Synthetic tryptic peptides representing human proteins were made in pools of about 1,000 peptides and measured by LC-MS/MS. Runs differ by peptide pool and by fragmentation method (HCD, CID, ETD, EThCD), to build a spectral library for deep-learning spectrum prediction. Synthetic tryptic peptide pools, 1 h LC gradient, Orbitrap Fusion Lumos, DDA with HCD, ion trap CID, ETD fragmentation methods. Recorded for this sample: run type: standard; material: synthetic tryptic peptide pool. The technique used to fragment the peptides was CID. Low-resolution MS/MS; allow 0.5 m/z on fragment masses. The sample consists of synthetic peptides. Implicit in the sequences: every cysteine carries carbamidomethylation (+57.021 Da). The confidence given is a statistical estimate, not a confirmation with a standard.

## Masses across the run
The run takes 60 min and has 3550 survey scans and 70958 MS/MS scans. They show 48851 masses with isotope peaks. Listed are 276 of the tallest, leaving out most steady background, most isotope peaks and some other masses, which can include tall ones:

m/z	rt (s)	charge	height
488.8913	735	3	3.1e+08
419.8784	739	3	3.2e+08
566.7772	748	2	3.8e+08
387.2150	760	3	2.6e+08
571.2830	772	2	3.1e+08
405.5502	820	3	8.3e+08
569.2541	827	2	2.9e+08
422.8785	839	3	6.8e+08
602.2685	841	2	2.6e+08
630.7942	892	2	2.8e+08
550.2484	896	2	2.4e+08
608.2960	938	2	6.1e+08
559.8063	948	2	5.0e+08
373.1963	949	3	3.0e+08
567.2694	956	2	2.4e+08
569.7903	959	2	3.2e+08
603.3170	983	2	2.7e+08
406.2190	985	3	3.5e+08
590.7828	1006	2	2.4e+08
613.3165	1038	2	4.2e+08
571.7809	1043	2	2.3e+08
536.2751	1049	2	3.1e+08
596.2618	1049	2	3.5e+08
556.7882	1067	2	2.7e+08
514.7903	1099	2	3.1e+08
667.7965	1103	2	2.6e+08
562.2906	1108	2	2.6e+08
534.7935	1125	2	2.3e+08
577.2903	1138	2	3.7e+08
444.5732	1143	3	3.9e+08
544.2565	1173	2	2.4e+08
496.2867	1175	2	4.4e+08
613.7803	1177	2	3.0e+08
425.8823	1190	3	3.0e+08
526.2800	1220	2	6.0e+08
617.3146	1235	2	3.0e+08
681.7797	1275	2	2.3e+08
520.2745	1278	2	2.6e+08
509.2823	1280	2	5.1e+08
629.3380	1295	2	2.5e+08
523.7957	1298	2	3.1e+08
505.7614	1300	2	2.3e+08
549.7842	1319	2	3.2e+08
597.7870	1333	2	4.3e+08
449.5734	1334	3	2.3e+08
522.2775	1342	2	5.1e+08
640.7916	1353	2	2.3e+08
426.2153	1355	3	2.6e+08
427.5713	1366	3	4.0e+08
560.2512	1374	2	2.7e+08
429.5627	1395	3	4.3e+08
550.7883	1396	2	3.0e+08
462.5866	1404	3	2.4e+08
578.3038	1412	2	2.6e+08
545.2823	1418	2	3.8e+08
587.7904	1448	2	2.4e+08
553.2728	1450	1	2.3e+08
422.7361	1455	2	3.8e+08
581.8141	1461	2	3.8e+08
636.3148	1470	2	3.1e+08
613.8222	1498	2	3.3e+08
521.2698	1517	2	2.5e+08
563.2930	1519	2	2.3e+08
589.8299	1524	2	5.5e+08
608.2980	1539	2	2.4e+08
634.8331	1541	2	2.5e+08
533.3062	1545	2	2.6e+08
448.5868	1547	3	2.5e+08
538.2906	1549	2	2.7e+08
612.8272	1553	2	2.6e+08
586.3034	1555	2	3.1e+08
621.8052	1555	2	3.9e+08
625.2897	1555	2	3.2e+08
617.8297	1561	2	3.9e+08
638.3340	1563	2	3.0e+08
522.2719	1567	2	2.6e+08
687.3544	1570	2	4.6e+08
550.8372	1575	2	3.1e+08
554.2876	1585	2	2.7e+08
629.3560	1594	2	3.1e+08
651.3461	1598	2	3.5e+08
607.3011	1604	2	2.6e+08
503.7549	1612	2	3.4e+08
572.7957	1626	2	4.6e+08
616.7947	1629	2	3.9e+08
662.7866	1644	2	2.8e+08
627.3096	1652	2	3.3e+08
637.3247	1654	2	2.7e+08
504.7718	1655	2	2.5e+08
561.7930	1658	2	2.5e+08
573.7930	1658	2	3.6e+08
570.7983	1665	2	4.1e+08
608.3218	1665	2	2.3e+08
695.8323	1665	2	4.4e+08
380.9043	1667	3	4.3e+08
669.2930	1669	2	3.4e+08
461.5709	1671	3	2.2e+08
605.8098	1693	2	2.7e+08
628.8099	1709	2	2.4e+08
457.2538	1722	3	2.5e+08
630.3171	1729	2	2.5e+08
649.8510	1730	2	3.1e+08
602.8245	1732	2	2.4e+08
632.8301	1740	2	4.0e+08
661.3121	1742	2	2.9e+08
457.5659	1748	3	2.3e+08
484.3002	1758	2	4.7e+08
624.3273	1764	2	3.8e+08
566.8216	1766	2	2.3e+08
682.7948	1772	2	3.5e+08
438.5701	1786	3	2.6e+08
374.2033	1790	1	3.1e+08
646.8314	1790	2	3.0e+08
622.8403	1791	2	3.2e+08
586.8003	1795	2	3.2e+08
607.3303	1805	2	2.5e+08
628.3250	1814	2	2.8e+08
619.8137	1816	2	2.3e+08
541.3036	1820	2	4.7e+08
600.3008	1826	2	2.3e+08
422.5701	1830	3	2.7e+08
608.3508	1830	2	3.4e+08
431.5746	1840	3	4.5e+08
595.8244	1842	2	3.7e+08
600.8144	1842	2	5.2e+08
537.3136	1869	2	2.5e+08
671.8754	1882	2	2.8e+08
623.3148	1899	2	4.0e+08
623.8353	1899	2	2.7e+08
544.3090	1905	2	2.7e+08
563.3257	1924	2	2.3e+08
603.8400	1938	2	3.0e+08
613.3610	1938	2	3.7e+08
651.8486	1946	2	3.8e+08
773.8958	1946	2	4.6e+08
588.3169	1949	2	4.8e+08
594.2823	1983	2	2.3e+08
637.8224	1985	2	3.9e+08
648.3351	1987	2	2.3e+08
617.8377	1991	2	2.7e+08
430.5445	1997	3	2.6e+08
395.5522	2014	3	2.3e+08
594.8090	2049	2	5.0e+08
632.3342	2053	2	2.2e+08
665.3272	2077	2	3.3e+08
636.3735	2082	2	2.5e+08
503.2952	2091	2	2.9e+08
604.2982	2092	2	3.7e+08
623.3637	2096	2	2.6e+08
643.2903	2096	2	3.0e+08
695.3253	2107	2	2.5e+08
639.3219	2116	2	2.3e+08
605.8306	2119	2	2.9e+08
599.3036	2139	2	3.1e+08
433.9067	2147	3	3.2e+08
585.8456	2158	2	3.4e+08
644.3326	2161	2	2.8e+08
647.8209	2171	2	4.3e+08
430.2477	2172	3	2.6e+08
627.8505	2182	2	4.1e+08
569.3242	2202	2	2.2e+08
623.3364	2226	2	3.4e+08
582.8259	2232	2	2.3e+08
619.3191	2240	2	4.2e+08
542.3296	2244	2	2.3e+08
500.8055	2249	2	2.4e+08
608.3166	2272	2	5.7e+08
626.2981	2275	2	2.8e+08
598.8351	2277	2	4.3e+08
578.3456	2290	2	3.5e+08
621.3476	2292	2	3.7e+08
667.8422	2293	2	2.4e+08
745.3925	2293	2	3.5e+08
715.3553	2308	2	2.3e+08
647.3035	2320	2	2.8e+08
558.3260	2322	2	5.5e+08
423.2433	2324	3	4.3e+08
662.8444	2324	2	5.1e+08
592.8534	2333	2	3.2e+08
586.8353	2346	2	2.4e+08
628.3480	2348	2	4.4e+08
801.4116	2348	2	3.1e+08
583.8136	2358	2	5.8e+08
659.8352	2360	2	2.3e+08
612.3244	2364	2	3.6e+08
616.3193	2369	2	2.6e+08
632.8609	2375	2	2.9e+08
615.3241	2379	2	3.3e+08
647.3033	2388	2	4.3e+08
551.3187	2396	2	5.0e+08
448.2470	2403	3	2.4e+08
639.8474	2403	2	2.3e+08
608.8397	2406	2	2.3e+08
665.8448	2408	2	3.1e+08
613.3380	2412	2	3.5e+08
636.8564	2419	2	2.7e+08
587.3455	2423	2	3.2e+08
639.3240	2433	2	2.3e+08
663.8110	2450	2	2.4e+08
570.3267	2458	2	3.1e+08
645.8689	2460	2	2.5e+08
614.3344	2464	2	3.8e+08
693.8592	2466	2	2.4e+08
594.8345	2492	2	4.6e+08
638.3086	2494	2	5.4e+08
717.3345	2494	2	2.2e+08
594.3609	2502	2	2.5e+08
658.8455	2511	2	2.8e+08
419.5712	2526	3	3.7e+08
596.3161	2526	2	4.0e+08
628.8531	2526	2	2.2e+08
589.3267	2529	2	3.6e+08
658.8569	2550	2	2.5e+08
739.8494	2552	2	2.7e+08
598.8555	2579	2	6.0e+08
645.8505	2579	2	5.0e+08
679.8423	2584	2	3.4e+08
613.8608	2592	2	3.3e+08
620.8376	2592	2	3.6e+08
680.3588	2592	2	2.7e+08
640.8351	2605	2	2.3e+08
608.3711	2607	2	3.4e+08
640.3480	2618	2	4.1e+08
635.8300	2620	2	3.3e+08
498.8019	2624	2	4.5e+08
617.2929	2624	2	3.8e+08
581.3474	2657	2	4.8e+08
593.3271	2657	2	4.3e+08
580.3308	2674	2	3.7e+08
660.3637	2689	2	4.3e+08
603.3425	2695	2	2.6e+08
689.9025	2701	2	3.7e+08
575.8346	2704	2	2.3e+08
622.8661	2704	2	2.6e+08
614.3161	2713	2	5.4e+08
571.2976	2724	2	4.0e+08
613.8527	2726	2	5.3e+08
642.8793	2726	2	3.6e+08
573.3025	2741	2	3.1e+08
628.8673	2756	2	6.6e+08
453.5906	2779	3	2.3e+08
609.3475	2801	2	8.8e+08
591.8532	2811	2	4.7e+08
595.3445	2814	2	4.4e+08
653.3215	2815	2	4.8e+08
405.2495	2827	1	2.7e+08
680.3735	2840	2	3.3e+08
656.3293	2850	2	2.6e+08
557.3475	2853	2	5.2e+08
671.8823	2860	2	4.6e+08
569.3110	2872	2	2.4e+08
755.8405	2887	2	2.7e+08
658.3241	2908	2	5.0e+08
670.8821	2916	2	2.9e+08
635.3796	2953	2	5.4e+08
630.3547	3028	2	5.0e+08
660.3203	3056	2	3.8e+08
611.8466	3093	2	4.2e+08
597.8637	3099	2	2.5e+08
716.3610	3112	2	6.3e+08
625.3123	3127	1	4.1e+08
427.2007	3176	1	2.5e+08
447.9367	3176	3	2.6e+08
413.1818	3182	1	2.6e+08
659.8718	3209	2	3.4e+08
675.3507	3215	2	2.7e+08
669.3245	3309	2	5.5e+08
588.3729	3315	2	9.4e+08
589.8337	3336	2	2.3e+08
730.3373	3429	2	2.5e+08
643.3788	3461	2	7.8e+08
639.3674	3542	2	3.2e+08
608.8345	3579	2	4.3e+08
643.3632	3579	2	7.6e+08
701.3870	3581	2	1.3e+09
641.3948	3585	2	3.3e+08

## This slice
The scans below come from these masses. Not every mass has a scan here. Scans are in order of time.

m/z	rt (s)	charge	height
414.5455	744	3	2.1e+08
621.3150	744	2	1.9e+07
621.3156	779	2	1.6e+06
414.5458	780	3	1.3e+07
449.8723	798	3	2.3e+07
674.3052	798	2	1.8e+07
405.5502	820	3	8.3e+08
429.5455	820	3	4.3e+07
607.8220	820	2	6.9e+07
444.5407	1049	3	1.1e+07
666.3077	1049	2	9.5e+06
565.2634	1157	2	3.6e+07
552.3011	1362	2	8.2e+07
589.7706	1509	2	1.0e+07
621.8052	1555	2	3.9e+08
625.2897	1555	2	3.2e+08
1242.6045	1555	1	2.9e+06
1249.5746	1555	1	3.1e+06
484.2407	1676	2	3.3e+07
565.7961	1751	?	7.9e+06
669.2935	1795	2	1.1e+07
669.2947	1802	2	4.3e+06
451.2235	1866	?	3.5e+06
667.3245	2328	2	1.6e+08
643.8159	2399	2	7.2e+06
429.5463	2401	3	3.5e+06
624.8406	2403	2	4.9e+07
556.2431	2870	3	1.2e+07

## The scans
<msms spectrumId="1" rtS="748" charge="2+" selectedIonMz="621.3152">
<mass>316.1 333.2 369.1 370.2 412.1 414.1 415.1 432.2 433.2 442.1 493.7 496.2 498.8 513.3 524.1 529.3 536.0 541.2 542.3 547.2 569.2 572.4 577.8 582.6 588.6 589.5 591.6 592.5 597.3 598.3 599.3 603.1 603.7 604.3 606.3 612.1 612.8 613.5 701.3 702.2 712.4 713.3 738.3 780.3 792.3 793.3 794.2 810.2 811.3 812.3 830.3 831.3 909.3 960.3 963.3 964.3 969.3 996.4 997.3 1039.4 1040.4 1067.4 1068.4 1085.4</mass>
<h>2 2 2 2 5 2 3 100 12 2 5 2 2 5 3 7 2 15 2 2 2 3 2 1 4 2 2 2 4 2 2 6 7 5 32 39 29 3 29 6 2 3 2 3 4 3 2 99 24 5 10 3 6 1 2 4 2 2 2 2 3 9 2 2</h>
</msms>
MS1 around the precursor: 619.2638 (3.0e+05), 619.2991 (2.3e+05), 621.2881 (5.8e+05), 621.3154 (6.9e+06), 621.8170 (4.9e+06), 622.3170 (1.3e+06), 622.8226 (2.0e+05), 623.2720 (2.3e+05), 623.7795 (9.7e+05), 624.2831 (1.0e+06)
Fragment annotation:
ion	m/z
y3 +SAR	333.2
y4 +V	432.2
y5 +D	547.2
y6 +G	604.3
y7 +P	701.3
y8 +E	830.3
y9 2+ +R	493.7
b4	412.1
b5 +E	541.2
b8 +PGD	810.2
b9 +V	909.3
b10 +S	996.4
b11 +A	1067.4
y4-H2O	414.1
y4-NH3	415.1
y10-NH3	1040.4
b5-NH3	524.1
b8-H2O	792.3
a5	513.3
p-H2O 2+	612.1
y4 isotope	433.2
b5 isotope	542.3
y7 isotope	702.2
b8 isotope	811.3
y8 isotope	831.3
b10 isotope	997.3
b11 isotope	1068.4
Rank 1: SPAREPGDVSAR
Conf.: confident, 99%

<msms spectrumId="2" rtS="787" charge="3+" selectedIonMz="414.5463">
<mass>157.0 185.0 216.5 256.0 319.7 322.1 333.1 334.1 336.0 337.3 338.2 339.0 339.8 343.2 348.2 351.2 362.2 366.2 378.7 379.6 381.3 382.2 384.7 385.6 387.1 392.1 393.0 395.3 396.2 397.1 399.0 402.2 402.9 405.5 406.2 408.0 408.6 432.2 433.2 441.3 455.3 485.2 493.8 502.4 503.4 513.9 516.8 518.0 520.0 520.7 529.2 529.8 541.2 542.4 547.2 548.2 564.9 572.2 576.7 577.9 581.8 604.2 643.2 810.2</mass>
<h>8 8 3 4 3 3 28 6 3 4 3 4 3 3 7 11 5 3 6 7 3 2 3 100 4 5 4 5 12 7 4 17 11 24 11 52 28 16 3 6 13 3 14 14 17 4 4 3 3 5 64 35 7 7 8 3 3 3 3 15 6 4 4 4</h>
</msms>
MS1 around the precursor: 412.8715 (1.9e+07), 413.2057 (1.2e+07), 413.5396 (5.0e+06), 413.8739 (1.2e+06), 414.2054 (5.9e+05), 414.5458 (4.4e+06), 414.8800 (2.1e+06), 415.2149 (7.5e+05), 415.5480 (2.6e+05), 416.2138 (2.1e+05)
Same neutral mass as scan 1, in a different charge state. Shared peaks include scan 1's b5, b8, y3, y4, y5, y6 and y9 2+.
Fragment annotation:
ion	m/z
y3 +SAR	333.1
y4 +V	432.2
y5 +D	547.2
y6 +G	604.2
y7 2+ +P	351.2
y9 2+ +RE	493.8
y10 2+ +A	529.2
y11 2+ +P	577.9
y11 3+	385.6
b2 +SP	185.0
b3 +A	256.0
b5 +RE	541.2
b8 +PGD	810.2
b8 2+	405.5
b9 2+ +V	455.3
p-H2O 3+	408.6
y4 isotope	433.2
y5 isotope	548.2
Rank 1: SPAREPGDVSAR
Conf.: confident, 99%

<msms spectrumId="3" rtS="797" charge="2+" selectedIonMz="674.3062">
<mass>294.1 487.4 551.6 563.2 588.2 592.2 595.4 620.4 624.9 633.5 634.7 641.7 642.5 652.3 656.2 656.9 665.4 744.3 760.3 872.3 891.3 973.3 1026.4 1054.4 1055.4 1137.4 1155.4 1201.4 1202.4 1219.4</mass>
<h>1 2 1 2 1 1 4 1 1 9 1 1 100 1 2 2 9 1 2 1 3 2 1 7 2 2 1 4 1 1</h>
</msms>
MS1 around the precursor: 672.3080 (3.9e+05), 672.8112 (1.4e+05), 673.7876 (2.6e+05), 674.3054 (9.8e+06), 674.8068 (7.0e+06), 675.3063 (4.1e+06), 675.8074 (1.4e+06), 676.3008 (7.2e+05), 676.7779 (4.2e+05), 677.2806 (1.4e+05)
Fragment annotation:
ion	m/z
y2 +M(ox)K	294.1
y7	973.3
y9 2+ +SE	595.4
b7	760.3
b8 +M	891.3
b9 +Y	1054.4
b10 +M(ox)	1201.4
p-H2O 2+	665.4
b9 isotope	1055.4
b10 isotope	1202.4
Rank 1: GTSETQRMYM(ox)K
Conf.: confident, 99%

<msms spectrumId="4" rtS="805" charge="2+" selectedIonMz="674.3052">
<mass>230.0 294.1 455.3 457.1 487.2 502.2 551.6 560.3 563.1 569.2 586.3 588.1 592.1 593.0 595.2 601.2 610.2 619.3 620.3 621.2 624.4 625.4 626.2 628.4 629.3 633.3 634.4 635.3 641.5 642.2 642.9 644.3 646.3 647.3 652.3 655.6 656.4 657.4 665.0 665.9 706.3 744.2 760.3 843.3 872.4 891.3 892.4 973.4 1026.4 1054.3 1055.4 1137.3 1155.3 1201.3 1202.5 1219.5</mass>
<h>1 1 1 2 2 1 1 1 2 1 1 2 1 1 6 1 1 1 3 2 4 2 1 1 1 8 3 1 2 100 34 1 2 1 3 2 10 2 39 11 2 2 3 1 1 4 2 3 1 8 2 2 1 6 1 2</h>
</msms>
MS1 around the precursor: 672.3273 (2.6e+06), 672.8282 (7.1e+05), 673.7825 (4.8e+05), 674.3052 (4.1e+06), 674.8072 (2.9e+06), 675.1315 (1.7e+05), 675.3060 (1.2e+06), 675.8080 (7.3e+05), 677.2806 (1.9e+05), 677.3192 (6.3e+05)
Same precursor as scan 3 and at about the same time. Recurring here: scan 3's b7, b8, b9, b10, y7 and y9 2+.
Fragment annotation:
ion	m/z
y3 +YM(ox)K	457.1
y7	973.4
y7 2+	487.2
y9 2+ +SE	595.2
b7	760.3
b8 +M	891.3
b9 +Y	1054.3
b10 +M(ox)	1201.3
p-H2O 2+	665.0
b8 isotope	892.4
b9 isotope	1055.4
b10 isotope	1202.5
Rank 1: GTSETQRMYM(ox)K
Conf.: confident, 99%

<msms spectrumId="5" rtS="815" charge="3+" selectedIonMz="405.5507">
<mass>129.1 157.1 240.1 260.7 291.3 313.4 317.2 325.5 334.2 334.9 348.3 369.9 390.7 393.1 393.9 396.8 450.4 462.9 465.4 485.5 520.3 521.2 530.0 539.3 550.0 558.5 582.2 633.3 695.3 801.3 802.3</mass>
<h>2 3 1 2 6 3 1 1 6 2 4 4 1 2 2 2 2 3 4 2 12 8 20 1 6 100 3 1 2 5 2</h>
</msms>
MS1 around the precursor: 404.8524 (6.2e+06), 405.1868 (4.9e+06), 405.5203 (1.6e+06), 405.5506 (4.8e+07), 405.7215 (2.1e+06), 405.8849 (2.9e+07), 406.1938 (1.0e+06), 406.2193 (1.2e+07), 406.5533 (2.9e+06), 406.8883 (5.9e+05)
Fragment annotation:
ion	m/z
y3 +GSK	291.3
y5 +ND	520.3
y6 +L	633.3
y8 +PA	801.3
y9 2+ +K	465.4
y10 2+ +E	530.0
y11 2+ +G	558.5
b2 +VG	157.1
b6	582.2
b7 2+ +L	348.3
b9 2+ +ND	462.9
y8 isotope	802.3
Rank 1: VGEKPALNDGSK
Conf.: confident, 99%

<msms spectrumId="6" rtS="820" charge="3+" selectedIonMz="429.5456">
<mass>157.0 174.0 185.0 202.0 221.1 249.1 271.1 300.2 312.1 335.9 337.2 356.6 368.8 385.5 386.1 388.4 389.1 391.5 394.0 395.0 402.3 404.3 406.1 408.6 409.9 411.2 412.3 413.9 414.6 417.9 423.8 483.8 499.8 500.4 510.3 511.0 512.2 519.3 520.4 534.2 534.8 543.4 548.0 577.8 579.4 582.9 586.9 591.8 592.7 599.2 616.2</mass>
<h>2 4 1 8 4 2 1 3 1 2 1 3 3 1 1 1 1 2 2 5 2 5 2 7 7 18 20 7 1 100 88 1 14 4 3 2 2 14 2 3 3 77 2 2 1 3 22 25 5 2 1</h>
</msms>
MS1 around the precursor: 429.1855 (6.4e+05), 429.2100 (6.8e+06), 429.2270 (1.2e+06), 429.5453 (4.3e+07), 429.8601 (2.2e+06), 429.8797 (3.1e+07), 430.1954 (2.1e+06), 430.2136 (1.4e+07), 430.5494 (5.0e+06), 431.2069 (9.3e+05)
Fragment annotation:
ion	m/z
y5	599.2
y5 2+	300.2
y6 2+ +H	368.8
y7 2+ +V	417.9
y8 2+ +Y	499.8
y9 2+ +S	543.4
y10 2+ +S	586.9
b2 +NS	202.0
a2	174.0
p-H2O 3+	423.8
Rank 1: NSSYVHSSLHR
Conf.: confident, 99%

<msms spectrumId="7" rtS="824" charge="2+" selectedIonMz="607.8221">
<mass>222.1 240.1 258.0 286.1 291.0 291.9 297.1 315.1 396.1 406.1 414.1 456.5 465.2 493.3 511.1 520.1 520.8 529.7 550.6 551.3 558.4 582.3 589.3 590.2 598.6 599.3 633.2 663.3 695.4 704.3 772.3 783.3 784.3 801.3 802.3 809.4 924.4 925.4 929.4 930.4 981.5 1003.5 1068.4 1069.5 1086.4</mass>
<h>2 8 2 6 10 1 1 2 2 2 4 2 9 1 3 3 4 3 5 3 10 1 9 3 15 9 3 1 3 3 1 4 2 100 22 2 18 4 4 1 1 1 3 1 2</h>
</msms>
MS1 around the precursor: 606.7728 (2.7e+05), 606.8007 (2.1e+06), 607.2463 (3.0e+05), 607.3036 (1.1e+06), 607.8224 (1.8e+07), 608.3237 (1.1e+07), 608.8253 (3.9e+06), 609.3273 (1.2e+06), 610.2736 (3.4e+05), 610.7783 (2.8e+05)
Same neutral mass as scan 5, at another charge and at about the same time. Recurring here: scan 5's b6, y3, y5, y6, y8, y9 2+, y10 2+ and y11 2+.
Fragment annotation:
ion	m/z
y3 +GSK	291.0
y4 +D	406.1
y5 +N	520.1
y6 +L	633.2
y7 +A	704.3
y8 +P	801.3
y9 +K	929.4
y9 2+	465.2
y10 2+ +E	529.7
y11 2+ +G	558.4
b3 +VGE	286.1
b4 +K	414.1
b5 +P	511.1
b6 +A	582.3
b7 +L	695.4
b8 +N	809.4
b9 +D	924.4
b10 +G	981.5
b11 +S	1068.4
y8-H2O	783.3
y10-H2O 2+	520.8
b4-H2O	396.1
p-H2O 2+	598.6
y8 isotope	802.3
b9 isotope	925.4
y9 isotope	930.4
b11 isotope	1069.5
Rank 1: VGEKPALNDGSK
Conf.: confident, 99%

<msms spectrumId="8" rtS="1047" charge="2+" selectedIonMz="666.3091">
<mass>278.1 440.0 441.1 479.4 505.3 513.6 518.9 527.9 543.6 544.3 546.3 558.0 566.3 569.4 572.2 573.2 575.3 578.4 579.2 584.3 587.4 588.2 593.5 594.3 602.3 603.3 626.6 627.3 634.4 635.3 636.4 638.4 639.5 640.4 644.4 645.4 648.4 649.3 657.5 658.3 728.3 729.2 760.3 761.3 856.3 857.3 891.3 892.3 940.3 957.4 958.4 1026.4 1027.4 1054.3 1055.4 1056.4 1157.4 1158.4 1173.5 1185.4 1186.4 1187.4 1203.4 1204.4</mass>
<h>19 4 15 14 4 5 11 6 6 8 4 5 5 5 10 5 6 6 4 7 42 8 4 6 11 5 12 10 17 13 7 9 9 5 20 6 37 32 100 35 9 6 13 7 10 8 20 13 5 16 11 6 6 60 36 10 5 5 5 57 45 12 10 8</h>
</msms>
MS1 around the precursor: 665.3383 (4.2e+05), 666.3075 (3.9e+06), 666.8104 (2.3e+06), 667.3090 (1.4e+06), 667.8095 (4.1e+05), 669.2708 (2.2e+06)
Against scan 4, this peptide measures about 15.99 Da lighter. Recurring here: that scan's b7, b8 and b9. Shifted by that mass, divided by the ion's charge: that scan's b10 to 1185.4, y3 to 441.1, y7 to 957.4, y7 2+ to 479.4, y9 2+ to 587.4.
Fragment annotation:
ion	m/z
y2 +MK	278.1
y3 +Y	441.1
y4 +M	572.2
y5 +R	728.3
y6 +Q	856.3
y7 +T	957.4
y7 2+	479.4
y8 2+ +E	543.6
y9 +S	1173.5
y9 2+	587.4
b7	760.3
b8 +M	891.3
b9 +Y	1054.3
b10 +M	1185.4
y7-NH3	940.3
a9	1026.4
a10	1157.4
p-H2O 2+	657.5
y4 isotope	573.2
y5 isotope	729.2
b7 isotope	761.3
b8 isotope	892.3
y7 isotope	958.4
b9 isotope	1055.4
b10 isotope	1186.4
Rank 1: GTSETQRMYMK
Conf.: confident, 99%

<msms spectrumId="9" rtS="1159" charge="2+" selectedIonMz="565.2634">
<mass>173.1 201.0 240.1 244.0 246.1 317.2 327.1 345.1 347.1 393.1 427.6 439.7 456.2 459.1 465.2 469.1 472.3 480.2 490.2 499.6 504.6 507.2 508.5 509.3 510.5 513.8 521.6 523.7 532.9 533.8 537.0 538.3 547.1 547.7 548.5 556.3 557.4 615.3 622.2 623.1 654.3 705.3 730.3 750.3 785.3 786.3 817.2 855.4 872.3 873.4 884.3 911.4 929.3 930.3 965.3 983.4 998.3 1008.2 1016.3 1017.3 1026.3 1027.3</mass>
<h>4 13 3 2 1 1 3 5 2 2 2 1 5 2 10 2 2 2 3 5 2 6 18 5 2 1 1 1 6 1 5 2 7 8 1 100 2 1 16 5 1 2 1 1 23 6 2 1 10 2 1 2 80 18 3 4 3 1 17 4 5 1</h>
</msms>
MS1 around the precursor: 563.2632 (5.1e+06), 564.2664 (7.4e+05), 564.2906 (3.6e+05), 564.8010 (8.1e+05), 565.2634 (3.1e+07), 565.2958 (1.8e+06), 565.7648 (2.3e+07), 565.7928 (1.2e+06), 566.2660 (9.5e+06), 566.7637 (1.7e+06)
Fragment annotation:
ion	m/z
y2 +VK	246.1
y3 +T	347.1
y4 +C	507.2
y5 +D	622.2
y6 +Y	785.3
y6 2+	393.1
y7 +S	872.3
y8 +G	929.3
y8 2+	465.2
y9 +S	1016.3
y9 2+	508.5
b2 +LS	201.0
b4 +GS	345.1
b8	884.3
b9 +V	983.4
y8-H2O	911.4
y9-H2O	998.3
y9-H2O 2+	499.6
b3-H2O	240.1
b4-H2O	327.1
b9-H2O	965.3
a2	173.1
p-H2O 2+	556.3
y6 isotope	786.3
y7 isotope	873.4
y8 isotope	930.3
y9 isotope	1017.3
Rank 1: LSGSYDCTVK
Conf.: confident, 99%

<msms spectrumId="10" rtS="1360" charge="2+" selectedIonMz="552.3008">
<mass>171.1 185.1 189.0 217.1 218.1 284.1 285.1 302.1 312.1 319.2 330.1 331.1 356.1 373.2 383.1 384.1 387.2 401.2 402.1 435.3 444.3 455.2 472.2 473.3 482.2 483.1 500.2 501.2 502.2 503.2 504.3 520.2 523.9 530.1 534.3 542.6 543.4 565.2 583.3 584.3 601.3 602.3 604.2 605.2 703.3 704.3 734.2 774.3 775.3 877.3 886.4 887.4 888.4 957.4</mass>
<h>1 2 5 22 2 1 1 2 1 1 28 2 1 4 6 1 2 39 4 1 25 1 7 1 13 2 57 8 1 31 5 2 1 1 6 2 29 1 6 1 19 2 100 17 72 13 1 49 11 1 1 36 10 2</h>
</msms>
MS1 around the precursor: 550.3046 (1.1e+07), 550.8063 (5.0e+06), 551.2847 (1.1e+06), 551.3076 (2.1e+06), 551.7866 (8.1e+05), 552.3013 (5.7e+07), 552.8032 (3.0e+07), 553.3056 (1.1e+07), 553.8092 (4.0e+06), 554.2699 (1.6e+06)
Fragment annotation:
ion	m/z
y3 +TAK	319.2
y5 +PS	503.2
y6 +T	604.2
y7 +V	703.3
y8 +A	774.3
y9 +L	887.4
y9 2+	444.3
b2 +SE	217.1
b3 +L	330.1
b4 +A	401.2
b5 +V	500.2
b6 +T	601.3
b9 +PST	886.4
b10 +A	957.4
b4-H2O	383.1
b5-H2O	482.2
b6-H2O	583.3
a2	189.0
a4	373.2
a5	472.2
p-H2O 2+	543.4
b4-H2O isotope	384.1
b4 isotope	402.1
b5-H2O isotope	483.1
b5 isotope	501.2
y5 isotope	504.3
b6-H2O isotope	584.3
b6 isotope	602.3
y6 isotope	605.2
y7 isotope	704.3
y8 isotope	775.3
y9 isotope	888.4
Rank 1: SELAVTPSTAK
Conf.: confident, 99%

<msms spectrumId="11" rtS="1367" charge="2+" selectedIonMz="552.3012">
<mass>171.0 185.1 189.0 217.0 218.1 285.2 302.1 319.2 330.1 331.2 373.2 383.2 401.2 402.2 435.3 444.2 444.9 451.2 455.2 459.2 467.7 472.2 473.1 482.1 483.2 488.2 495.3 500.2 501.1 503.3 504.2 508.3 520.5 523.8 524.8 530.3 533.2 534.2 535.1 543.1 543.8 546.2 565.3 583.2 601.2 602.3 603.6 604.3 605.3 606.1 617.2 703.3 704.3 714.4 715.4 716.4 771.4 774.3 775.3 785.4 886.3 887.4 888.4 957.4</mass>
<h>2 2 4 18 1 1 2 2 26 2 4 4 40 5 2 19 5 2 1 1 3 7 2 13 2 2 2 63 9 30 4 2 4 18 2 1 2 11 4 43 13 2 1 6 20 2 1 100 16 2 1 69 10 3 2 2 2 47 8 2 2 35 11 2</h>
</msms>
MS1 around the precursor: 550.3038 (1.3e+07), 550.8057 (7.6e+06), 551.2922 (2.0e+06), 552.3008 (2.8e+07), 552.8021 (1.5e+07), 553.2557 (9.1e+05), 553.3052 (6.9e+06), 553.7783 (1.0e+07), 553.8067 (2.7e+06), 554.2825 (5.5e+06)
The same precursor as scan 10 and at about the same time. Shared peaks include that scan's b9, b10, y5, y6, y7, y8, y9 and y9 2+.
Fragment annotation:
ion	m/z
y5	503.3
y6 +T	604.3
y7 +V	703.3
y8 +A	774.3
y9 +L	887.4
y9 2+	444.2
b2 +SE	217.0
b3 +L	330.1
b4 +A	401.2
b5 +V	500.2
b6 +T	601.2
b8 +PS	785.4
b9 +T	886.3
b10 +A	957.4
b4-H2O	383.2
b5-H2O	482.1
b6-H2O	583.2
a2	189.0
a4	373.2
a5	472.2
p-H2O 2+	543.1
b4 isotope	402.2
b5-H2O isotope	483.2
b5 isotope	501.1
y5 isotope	504.2
b6 isotope	602.3
y6 isotope	605.3
y7 isotope	704.3
y8 isotope	775.3
y9 isotope	888.4
Rank 1: SELAVTPSTAK
Conf.: confident, 99%

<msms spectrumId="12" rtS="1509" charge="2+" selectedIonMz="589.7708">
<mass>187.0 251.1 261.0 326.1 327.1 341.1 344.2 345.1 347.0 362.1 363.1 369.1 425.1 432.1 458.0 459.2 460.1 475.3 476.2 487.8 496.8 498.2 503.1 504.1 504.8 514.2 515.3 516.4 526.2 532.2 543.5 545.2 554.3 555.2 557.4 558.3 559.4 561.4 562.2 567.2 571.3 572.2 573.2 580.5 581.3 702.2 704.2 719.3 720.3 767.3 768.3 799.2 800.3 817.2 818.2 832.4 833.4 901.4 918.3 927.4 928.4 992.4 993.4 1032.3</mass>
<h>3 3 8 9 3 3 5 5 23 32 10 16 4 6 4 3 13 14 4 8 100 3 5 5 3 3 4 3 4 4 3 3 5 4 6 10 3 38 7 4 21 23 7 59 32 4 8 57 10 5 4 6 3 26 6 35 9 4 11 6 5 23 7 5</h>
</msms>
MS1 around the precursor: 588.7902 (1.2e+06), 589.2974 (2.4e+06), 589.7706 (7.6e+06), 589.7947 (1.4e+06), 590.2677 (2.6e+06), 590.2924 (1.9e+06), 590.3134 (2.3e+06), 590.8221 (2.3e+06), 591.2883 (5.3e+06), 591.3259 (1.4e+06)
Fragment annotation:
ion	m/z
y2 +NK	261.0
y3 +T	362.1
y4 +I	475.3
y6 +ED	719.3
y7 +I	832.4
y8 +C	992.4
y8 2+	496.8
y9 2+ +E	561.4
b2 +GE	187.0
b3 +C	347.0
b4 +I	460.1
b6 +ED	704.2
b7 +I	817.2
b8 +T	918.3
b9 +N	1032.3
y3-H2O	344.2
y5-H2O	572.2
y6-NH3	702.2
y8-H2O 2+	487.8
b5-H2O	571.3
b7-H2O	799.2
a4	432.1
p-H2O 2+	580.5
y3 isotope	363.1
y4 isotope	476.2
y6 isotope	720.3
b7-H2O isotope	800.3
b7 isotope	818.2
y7 isotope	833.4
y8 isotope	993.4
Rank 1: GECIEDITNK
Conf.: confident, 99%

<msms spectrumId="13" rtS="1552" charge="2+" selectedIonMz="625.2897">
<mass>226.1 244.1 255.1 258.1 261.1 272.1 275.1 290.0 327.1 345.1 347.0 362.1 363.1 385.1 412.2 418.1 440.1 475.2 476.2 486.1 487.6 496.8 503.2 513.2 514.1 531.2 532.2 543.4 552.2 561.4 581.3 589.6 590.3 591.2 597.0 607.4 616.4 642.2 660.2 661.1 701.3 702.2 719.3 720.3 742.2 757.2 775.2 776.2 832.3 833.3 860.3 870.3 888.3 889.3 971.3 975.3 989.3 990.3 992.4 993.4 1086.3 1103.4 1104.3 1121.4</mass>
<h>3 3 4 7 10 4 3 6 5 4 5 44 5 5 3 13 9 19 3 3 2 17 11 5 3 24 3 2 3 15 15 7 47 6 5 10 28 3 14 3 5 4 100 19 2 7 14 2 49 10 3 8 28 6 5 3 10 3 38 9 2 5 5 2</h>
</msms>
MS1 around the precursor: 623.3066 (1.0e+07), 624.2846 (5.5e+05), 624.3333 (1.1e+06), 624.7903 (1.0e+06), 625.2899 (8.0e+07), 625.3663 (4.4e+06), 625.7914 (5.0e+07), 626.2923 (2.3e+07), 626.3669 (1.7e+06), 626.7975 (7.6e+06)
Compared with scan 12, this peptide measures about 71.04 Da heavier. The peaks in common include scan 12's y2, y3, y4, y6, y7, y8, y8 2+ and y9 2+. Moved by the same mass: that scan's b2 to 258.1 (b3 here), b3 to 418.1 (b4 here), b4 to 531.2 (b5 here), b6 to 775.2 (b7 here), b7 to 888.3 (b8 here).
Fragment annotation:
ion	m/z
y2 +NK	261.1
y3 +T	362.1
y4 +I	475.2
y5 +D	590.3
y6 +E	719.3
y7 +I	832.3
y8 +C	992.4
y8 2+	496.8
y9 +E	1121.4
y9 2+	561.4
b3 +AGE	258.1
b4 +C	418.1
b5 +I	531.2
b6 +E	660.2
b7 +D	775.2
b8 +I	888.3
b9 +T	989.3
b10 +N	1103.4
y2-NH3	244.1
y3-NH3	345.1
y6-H2O	701.3
y8-NH3	975.3
b5-H2O	513.2
b6-H2O	642.2
b7-H2O	757.2
b8-H2O	870.3
b9-H2O	971.3
b10-NH3	1086.3
a5	503.2
a8	860.3
p-H2O 2+	616.4
y3 isotope	363.1
y4 isotope	476.2
b5 isotope	532.2
y5 isotope	591.2
b6 isotope	661.1
y6 isotope	720.3
b7 isotope	776.2
y7 isotope	833.3
b8 isotope	889.3
b9 isotope	990.3
y8 isotope	993.4
Rank 1: AGECIEDITNK
Conf.: confident, 99%

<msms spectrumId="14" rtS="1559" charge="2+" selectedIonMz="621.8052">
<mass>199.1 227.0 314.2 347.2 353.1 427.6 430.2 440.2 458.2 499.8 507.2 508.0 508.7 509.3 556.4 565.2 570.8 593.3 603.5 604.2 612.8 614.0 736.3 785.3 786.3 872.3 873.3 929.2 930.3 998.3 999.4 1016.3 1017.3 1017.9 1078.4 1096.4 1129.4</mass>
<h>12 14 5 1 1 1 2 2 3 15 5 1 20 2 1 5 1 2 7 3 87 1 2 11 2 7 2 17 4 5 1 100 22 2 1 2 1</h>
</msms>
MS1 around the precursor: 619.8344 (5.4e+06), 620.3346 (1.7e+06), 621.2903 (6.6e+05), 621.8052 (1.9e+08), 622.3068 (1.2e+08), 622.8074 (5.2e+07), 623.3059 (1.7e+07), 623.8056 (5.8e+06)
Compared with scan 9, the neutral mass is about 113.08 Da heavier. The peaks in common include that scan's y3, y4, y6, y7, y8, y9 and y9 2+. Moved by the same mass: that scan's b2 to 314.2 (b3 here), b4 to 458.2 (b5 here), b9 to 1096.4 (b10 here).
Fragment annotation:
ion	m/z
y3 +TVK	347.2
y4 +C	507.2
y6 +YD	785.3
y7 +S	872.3
y8 +G	929.2
y9 +S	1016.3
y9 2+	508.7
y10 2+ +L	565.2
b2 +LL	227.0
b3 +S	314.2
b5 +GS	458.2
b7 +YD	736.3
b10 +CTV	1096.4
y9-H2O	998.3
y9-H2O 2+	499.8
b4-H2O	353.1
b5-H2O	440.2
b10-H2O	1078.4
a2	199.1
p-H2O 2+	612.8
y4 isotope	508.0
y6 isotope	786.3
y7 isotope	873.3
y8 isotope	930.3
y9 isotope	1017.3
Rank 1: LLSGSYDCTVK
Conf.: confident, 99%

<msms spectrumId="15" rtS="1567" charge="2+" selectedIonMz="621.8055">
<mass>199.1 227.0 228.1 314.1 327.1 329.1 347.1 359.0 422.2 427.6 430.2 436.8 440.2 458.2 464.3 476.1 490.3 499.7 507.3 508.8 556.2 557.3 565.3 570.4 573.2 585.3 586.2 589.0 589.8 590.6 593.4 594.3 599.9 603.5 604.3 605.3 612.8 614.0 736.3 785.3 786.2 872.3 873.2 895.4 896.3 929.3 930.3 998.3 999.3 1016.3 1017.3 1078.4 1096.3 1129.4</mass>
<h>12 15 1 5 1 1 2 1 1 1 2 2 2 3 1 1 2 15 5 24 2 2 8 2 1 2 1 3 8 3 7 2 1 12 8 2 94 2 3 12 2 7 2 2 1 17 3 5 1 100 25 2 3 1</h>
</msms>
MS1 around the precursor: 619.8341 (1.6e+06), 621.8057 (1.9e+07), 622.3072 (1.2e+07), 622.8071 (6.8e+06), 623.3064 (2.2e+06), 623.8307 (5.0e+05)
The same precursor as scan 14 and at about the same time. The peaks in common include scan 14's y3, y4, y6, y7, y8, y9, y9 2+ and y10 2+.
Fragment annotation:
ion	m/z
y3 +TVK	347.1
y4 +C	507.3
y6 +YD	785.3
y7 +S	872.3
y8 +G	929.3
y9 +S	1016.3
y9 2+	508.8
y10 2+ +L	565.3
b2 +LL	227.0
b3 +S	314.1
b5 +GS	458.2
b7 +YD	736.3
b10 +CTV	1096.3
y9-H2O	998.3
y9-H2O 2+	499.7
b5-H2O	440.2
a2	199.1
p-H2O 2+	612.8
y6 isotope	786.2
y7 isotope	873.2
y8 isotope	930.3
y9 isotope	1017.3
Rank 1: LLSGSYDCTVK
Conf.: confident, 99%

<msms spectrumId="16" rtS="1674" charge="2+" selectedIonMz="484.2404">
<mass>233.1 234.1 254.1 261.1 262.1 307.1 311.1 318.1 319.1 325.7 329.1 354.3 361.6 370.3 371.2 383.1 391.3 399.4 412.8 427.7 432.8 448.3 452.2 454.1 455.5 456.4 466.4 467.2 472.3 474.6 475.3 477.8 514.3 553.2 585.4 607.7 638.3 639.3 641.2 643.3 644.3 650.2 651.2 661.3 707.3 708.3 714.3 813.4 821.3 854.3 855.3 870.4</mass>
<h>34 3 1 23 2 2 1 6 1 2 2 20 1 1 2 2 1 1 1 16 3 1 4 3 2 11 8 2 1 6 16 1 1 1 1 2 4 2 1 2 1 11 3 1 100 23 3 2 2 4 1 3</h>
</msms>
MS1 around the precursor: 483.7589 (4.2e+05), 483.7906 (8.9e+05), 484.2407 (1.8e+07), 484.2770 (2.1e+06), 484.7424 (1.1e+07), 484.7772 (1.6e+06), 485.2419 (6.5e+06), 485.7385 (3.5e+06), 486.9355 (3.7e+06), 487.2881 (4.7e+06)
Fragment annotation:
ion	m/z
y2 +CK	307.1
y3 +M(ox)	454.1
y5 +PV	650.2
y6 +G	707.3
y6 2+	354.3
y7 +F	854.3
y7 2+	427.7
b2 +LF	261.1
b3 +G	318.1
a2	233.1
p-H2O 2+	475.3
y5 isotope	651.2
y6 isotope	708.3
y7 isotope	855.3
Rank 1: LFGPVM(ox)CK
Conf.: confident, 99%

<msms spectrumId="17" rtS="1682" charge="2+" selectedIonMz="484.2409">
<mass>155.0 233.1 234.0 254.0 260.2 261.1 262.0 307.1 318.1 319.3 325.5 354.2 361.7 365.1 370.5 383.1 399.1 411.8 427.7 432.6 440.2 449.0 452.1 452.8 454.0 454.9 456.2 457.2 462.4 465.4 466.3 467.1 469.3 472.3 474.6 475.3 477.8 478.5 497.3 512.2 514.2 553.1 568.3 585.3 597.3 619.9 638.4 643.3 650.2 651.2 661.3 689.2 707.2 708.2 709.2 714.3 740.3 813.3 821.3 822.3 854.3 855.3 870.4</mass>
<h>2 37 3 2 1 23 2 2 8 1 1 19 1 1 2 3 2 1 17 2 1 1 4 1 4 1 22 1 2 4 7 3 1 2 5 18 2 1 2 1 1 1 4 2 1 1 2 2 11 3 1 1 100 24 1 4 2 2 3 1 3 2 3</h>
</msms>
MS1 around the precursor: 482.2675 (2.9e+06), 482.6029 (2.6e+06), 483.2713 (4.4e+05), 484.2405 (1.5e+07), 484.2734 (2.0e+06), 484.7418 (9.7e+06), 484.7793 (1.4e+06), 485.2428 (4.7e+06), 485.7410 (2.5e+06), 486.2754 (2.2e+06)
The same precursor as scan 16 and at about the same time. Shared peaks include that scan's b2, b3, y3, y5, y6, y6 2+, y7 and y7 2+.
Fragment annotation:
ion	m/z
y3 +M(ox)CK	454.0
y5 +PV	650.2
y6 +G	707.2
y6 2+	354.2
y7 +F	854.3
y7 2+	427.7
b2 +LF	261.1
b3 +G	318.1
b7	821.3
a2	233.1
p-H2O 2+	475.3
y3 isotope	454.9
y5 isotope	651.2
y6 isotope	708.2
b7 isotope	822.3
y7 isotope	855.3
Rank 1: LFGPVM(ox)CK
Conf.: confident, 99%

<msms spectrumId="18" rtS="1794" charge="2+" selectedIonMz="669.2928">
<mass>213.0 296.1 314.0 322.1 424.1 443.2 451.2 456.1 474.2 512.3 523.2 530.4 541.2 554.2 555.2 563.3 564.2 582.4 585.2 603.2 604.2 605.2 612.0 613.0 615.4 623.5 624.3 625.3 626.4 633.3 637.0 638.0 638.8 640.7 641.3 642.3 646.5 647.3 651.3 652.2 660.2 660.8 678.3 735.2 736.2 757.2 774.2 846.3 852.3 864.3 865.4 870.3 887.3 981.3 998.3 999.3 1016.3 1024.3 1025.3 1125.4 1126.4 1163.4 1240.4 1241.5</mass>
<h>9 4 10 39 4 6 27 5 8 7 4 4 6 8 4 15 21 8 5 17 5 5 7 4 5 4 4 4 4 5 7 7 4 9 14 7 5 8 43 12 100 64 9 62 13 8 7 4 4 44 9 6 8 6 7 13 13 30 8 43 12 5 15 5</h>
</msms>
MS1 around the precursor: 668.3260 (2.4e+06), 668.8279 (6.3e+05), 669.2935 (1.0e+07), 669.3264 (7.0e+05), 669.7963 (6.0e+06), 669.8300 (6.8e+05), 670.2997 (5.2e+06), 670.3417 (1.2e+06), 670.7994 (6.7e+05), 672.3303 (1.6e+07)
Fragment annotation:
ion	m/z
y2 +FR	322.1
y3 +E	451.2
y4 +L	564.2
y5 +N	678.3
y6 +G	735.2
y7 +E	864.3
y8 +C	1024.3
y9 +T	1125.4
y9 2+	563.3
y10 +D	1240.4
b2 +PD	213.0
b3 +T	314.0
b4 +C	474.2
b5 +E	603.2
b7 +GN	774.2
b8 +L	887.3
b9 +E	1016.3
b10 +F	1163.4
y7-H2O	846.3
y9-H2O 2+	554.2
b3-H2O	296.1
b4-H2O	456.1
b5-H2O	585.2
b7-NH3	757.2
b8-NH3	870.3
b9-H2O	998.3
b9-NH3	999.3
b5 isotope	604.2
y6 isotope	736.2
y7 isotope	865.4
y8 isotope	1025.3
y9 isotope	1126.4
y10 isotope	1241.5
Rank 1: PDTCEGNLEFR
Conf.: confident, 99%

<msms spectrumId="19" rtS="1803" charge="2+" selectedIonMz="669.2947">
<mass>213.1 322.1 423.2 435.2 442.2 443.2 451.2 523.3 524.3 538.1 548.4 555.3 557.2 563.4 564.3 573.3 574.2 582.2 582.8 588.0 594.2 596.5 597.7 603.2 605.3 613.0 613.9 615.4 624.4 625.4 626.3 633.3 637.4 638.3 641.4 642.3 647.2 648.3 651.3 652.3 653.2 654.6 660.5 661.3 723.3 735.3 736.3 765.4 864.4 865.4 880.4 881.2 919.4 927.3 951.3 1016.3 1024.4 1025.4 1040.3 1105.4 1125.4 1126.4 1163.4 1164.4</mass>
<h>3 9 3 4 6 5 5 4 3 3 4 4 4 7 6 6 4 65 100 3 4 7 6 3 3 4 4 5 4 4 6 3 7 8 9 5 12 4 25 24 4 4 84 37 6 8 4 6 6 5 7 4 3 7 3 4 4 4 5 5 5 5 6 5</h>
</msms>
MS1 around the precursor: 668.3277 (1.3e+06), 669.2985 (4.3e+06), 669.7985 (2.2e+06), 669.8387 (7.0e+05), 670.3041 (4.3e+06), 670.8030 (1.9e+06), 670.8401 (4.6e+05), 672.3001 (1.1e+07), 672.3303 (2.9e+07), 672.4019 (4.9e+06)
Same precursor as scan 18 and at about the same time. Recurring here: scan 18's b9, b10, y2, y3, y6, y7, y8 and y9.
Fragment annotation:
ion	m/z
y2 +FR	322.1
y3 +E	451.2
y6 +GNL	735.3
y7 +E	864.4
y8 +C	1024.4
y9 +T	1125.4
b2 +PD	213.1
b5 +TCE	603.2
b9	1016.3
b10 +F	1163.4
p-H2O 2+	660.5
y6 isotope	736.3
b10 isotope	1164.4
Rank 1: PDTCEGNLEFR
Conf.: confident, 99%

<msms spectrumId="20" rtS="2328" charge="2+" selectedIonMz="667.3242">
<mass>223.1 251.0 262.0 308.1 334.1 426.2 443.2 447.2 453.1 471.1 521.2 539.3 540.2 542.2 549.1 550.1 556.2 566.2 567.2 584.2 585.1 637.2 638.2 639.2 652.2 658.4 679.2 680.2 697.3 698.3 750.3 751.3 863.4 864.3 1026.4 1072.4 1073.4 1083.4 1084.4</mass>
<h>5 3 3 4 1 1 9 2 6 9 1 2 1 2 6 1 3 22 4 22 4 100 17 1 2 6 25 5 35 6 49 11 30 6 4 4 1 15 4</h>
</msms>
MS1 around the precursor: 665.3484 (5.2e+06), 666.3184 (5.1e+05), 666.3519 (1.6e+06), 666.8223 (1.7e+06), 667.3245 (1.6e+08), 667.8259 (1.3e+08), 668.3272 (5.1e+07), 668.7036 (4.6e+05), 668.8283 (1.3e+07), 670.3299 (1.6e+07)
Fragment annotation:
ion	m/z
y2 +SR	262.0
y4 +YD	540.2
y5 +P	637.2
y6 +L	750.3
y7 +L	863.4
y8 +Y	1026.4
y9 +G	1083.4
b2 +SY	251.0
b3 +G	308.1
b4 +Y	471.1
b5 +L	584.2
b6 +L	697.3
b9 +PYD	1072.4
b4-H2O	453.1
b5-H2O	566.2
b6-H2O	679.2
a2	223.1
a4	443.2
a5	556.2
p-H2O 2+	658.4
b5-H2O isotope	567.2
b5 isotope	585.1
y5 isotope	638.2
b6-H2O isotope	680.2
b6 isotope	698.3
y6 isotope	751.3
y7 isotope	864.3
b9 isotope	1073.4
y9 isotope	1084.4
Rank 1: SYGYLLPYDSR
Conf.: confident, 99%

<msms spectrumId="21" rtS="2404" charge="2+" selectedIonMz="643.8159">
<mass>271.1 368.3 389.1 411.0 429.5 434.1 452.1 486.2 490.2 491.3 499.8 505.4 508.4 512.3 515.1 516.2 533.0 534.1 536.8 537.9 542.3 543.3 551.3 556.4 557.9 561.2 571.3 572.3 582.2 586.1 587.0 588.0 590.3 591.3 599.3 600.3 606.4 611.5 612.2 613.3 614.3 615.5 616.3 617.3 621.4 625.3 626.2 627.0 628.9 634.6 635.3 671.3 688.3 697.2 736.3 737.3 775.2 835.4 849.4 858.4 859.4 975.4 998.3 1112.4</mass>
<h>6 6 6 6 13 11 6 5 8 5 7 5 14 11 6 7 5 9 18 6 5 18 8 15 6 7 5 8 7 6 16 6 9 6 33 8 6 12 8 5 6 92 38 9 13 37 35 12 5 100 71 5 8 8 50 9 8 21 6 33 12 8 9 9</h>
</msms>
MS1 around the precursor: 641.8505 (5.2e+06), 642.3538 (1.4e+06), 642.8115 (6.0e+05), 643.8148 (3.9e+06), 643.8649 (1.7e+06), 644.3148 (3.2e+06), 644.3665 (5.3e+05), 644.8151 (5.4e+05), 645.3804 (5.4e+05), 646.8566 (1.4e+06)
Same neutral mass as scan 6, at another charge, but 26 min later. Shared peaks include that scan's y5, y8 2+, y9 2+ and y10 2+.
Fragment annotation:
ion	m/z
y4	512.3
y5 +S	599.3
y6 +H	736.3
y7 +V	835.4
y8 +Y	998.3
y8 2+	499.8
y9 2+ +S	543.3
y10 2+ +S	587.0
b4	452.1
b5 +V	551.3
b6 +H	688.3
b7 +S	775.2
b9 +SL	975.4
b10 +H	1112.4
y5-NH3	582.2
b3-H2O	271.1
b4-H2O	434.1
b6-NH3	671.3
p-H2O 2+	634.6
y5 isotope	600.3
y6 isotope	737.3
Rank 1: NSSYVHSSLHR
Conf.: confident, 99%

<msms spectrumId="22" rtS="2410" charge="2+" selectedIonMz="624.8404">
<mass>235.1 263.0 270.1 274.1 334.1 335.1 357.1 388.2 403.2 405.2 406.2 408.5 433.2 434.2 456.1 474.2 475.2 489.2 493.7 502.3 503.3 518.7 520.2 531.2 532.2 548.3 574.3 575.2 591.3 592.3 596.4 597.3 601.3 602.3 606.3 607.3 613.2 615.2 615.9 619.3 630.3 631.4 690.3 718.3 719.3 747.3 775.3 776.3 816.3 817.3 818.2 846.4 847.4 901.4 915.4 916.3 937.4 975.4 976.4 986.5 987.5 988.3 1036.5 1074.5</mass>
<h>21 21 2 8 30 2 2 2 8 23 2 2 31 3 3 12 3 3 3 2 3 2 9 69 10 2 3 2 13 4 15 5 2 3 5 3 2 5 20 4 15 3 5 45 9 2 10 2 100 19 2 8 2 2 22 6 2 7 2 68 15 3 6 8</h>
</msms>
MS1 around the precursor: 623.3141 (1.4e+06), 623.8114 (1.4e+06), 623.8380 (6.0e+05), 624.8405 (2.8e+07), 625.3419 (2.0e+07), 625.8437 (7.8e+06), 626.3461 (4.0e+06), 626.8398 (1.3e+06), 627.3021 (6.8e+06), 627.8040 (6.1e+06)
Fragment annotation:
ion	m/z
y2 +VR	274.1
y3 +E	403.2
y4 +A	474.2
y5 +G	531.2
y6 +V	630.3
y7 +W	816.3
y8 +V	915.4
y9 +A	986.5
y9 2+	493.7
b2 +YV	263.0
b3 +A	334.1
b4 +V	433.2
b5 +W	619.3
b6 +V	718.3
b7 +G	775.3
b8 +A	846.4
b9 +E	975.4
b10 +V	1074.5
y4-H2O	456.1
b5-H2O	601.3
b5-NH3	602.3
a2	235.1
a4	405.2
a5	591.3
a6	690.3
p-H2O 2+	615.9
b4 isotope	434.2
y4 isotope	475.2
y5 isotope	532.2
y6 isotope	631.4
b6 isotope	719.3
b7 isotope	776.3
y7 isotope	817.3
b8 isotope	847.4
y8 isotope	916.3
b9 isotope	976.4
y9 isotope	987.5
Rank 1: YVAVWVGAEVR
Conf.: confident, 99%

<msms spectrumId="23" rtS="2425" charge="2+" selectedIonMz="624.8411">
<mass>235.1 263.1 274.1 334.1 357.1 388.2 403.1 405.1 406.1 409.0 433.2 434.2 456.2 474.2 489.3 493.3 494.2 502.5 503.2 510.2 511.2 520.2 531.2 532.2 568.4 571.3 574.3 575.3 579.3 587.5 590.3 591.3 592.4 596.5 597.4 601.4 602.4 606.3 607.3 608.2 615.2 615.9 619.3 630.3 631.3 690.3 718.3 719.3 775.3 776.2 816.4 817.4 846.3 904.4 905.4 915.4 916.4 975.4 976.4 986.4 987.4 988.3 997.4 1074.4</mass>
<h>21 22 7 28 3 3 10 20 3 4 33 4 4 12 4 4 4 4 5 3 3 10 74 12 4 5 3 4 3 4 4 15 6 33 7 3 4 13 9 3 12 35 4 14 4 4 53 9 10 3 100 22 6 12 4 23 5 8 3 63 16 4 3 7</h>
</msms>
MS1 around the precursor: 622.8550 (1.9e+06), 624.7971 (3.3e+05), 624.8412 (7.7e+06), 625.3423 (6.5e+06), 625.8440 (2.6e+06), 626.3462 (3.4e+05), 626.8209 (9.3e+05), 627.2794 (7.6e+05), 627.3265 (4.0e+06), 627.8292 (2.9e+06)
Same precursor as scan 22 and at about the same time. The peaks in common include that scan's y2, y3, y4, y5, y6, y7, y8 and y9.
Fragment annotation:
ion	m/z
y2 +VR	274.1
y3 +E	403.1
y4 +A	474.2
y5 +G	531.2
y6 +V	630.3
y7 +W	816.4
y8 +V	915.4
y9 +A	986.4
b2 +YV	263.1
b3 +A	334.1
b4 +V	433.2
b5 +W	619.3
b6 +V	718.3
b7 +G	775.3
b8 +A	846.3
b9 +E	975.4
b10 +V	1074.4
y4-H2O	456.2
a2	235.1
a4	405.1
a5	591.3
a6	690.3
p-H2O 2+	615.9
b4 isotope	434.2
y5 isotope	532.2
y6 isotope	631.3
b6 isotope	719.3
b7 isotope	776.2
y7 isotope	817.4
y8 isotope	916.4
b9 isotope	976.4
y9 isotope	987.4
Rank 1: YVAVWVGAEVR
Conf.: confident, 99%

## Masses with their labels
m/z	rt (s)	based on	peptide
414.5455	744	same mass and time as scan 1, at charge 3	SPAREPGDVSAR
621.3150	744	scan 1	SPAREPGDVSAR
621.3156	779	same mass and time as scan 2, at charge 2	SPAREPGDVSAR
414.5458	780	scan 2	SPAREPGDVSAR
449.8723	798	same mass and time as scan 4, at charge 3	GTSETQRMYM(ox)K
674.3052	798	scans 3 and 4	GTSETQRMYM(ox)K
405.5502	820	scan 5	VGEKPALNDGSK
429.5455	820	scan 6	NSSYVHSSLHR
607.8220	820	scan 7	VGEKPALNDGSK
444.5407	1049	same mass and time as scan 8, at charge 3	GTSETQRMYMK
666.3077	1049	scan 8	GTSETQRMYMK
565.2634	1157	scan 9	LSGSYDCTVK
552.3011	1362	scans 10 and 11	SELAVTPSTAK
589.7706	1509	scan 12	GECIEDITNK
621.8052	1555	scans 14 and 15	LLSGSYDCTVK
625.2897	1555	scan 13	AGECIEDITNK
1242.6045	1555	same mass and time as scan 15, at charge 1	LLSGSYDCTVK
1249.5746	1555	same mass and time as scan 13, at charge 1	AGECIEDITNK
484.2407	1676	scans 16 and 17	LFGPVM(ox)CK
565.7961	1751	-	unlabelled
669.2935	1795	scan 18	PDTCEGNLEFR
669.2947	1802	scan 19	PDTCEGNLEFR
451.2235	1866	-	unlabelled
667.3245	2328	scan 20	SYGYLLPYDSR
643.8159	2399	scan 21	NSSYVHSSLHR
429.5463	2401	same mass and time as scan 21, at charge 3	NSSYVHSSLHR
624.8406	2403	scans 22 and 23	YVAVWVGAEVR
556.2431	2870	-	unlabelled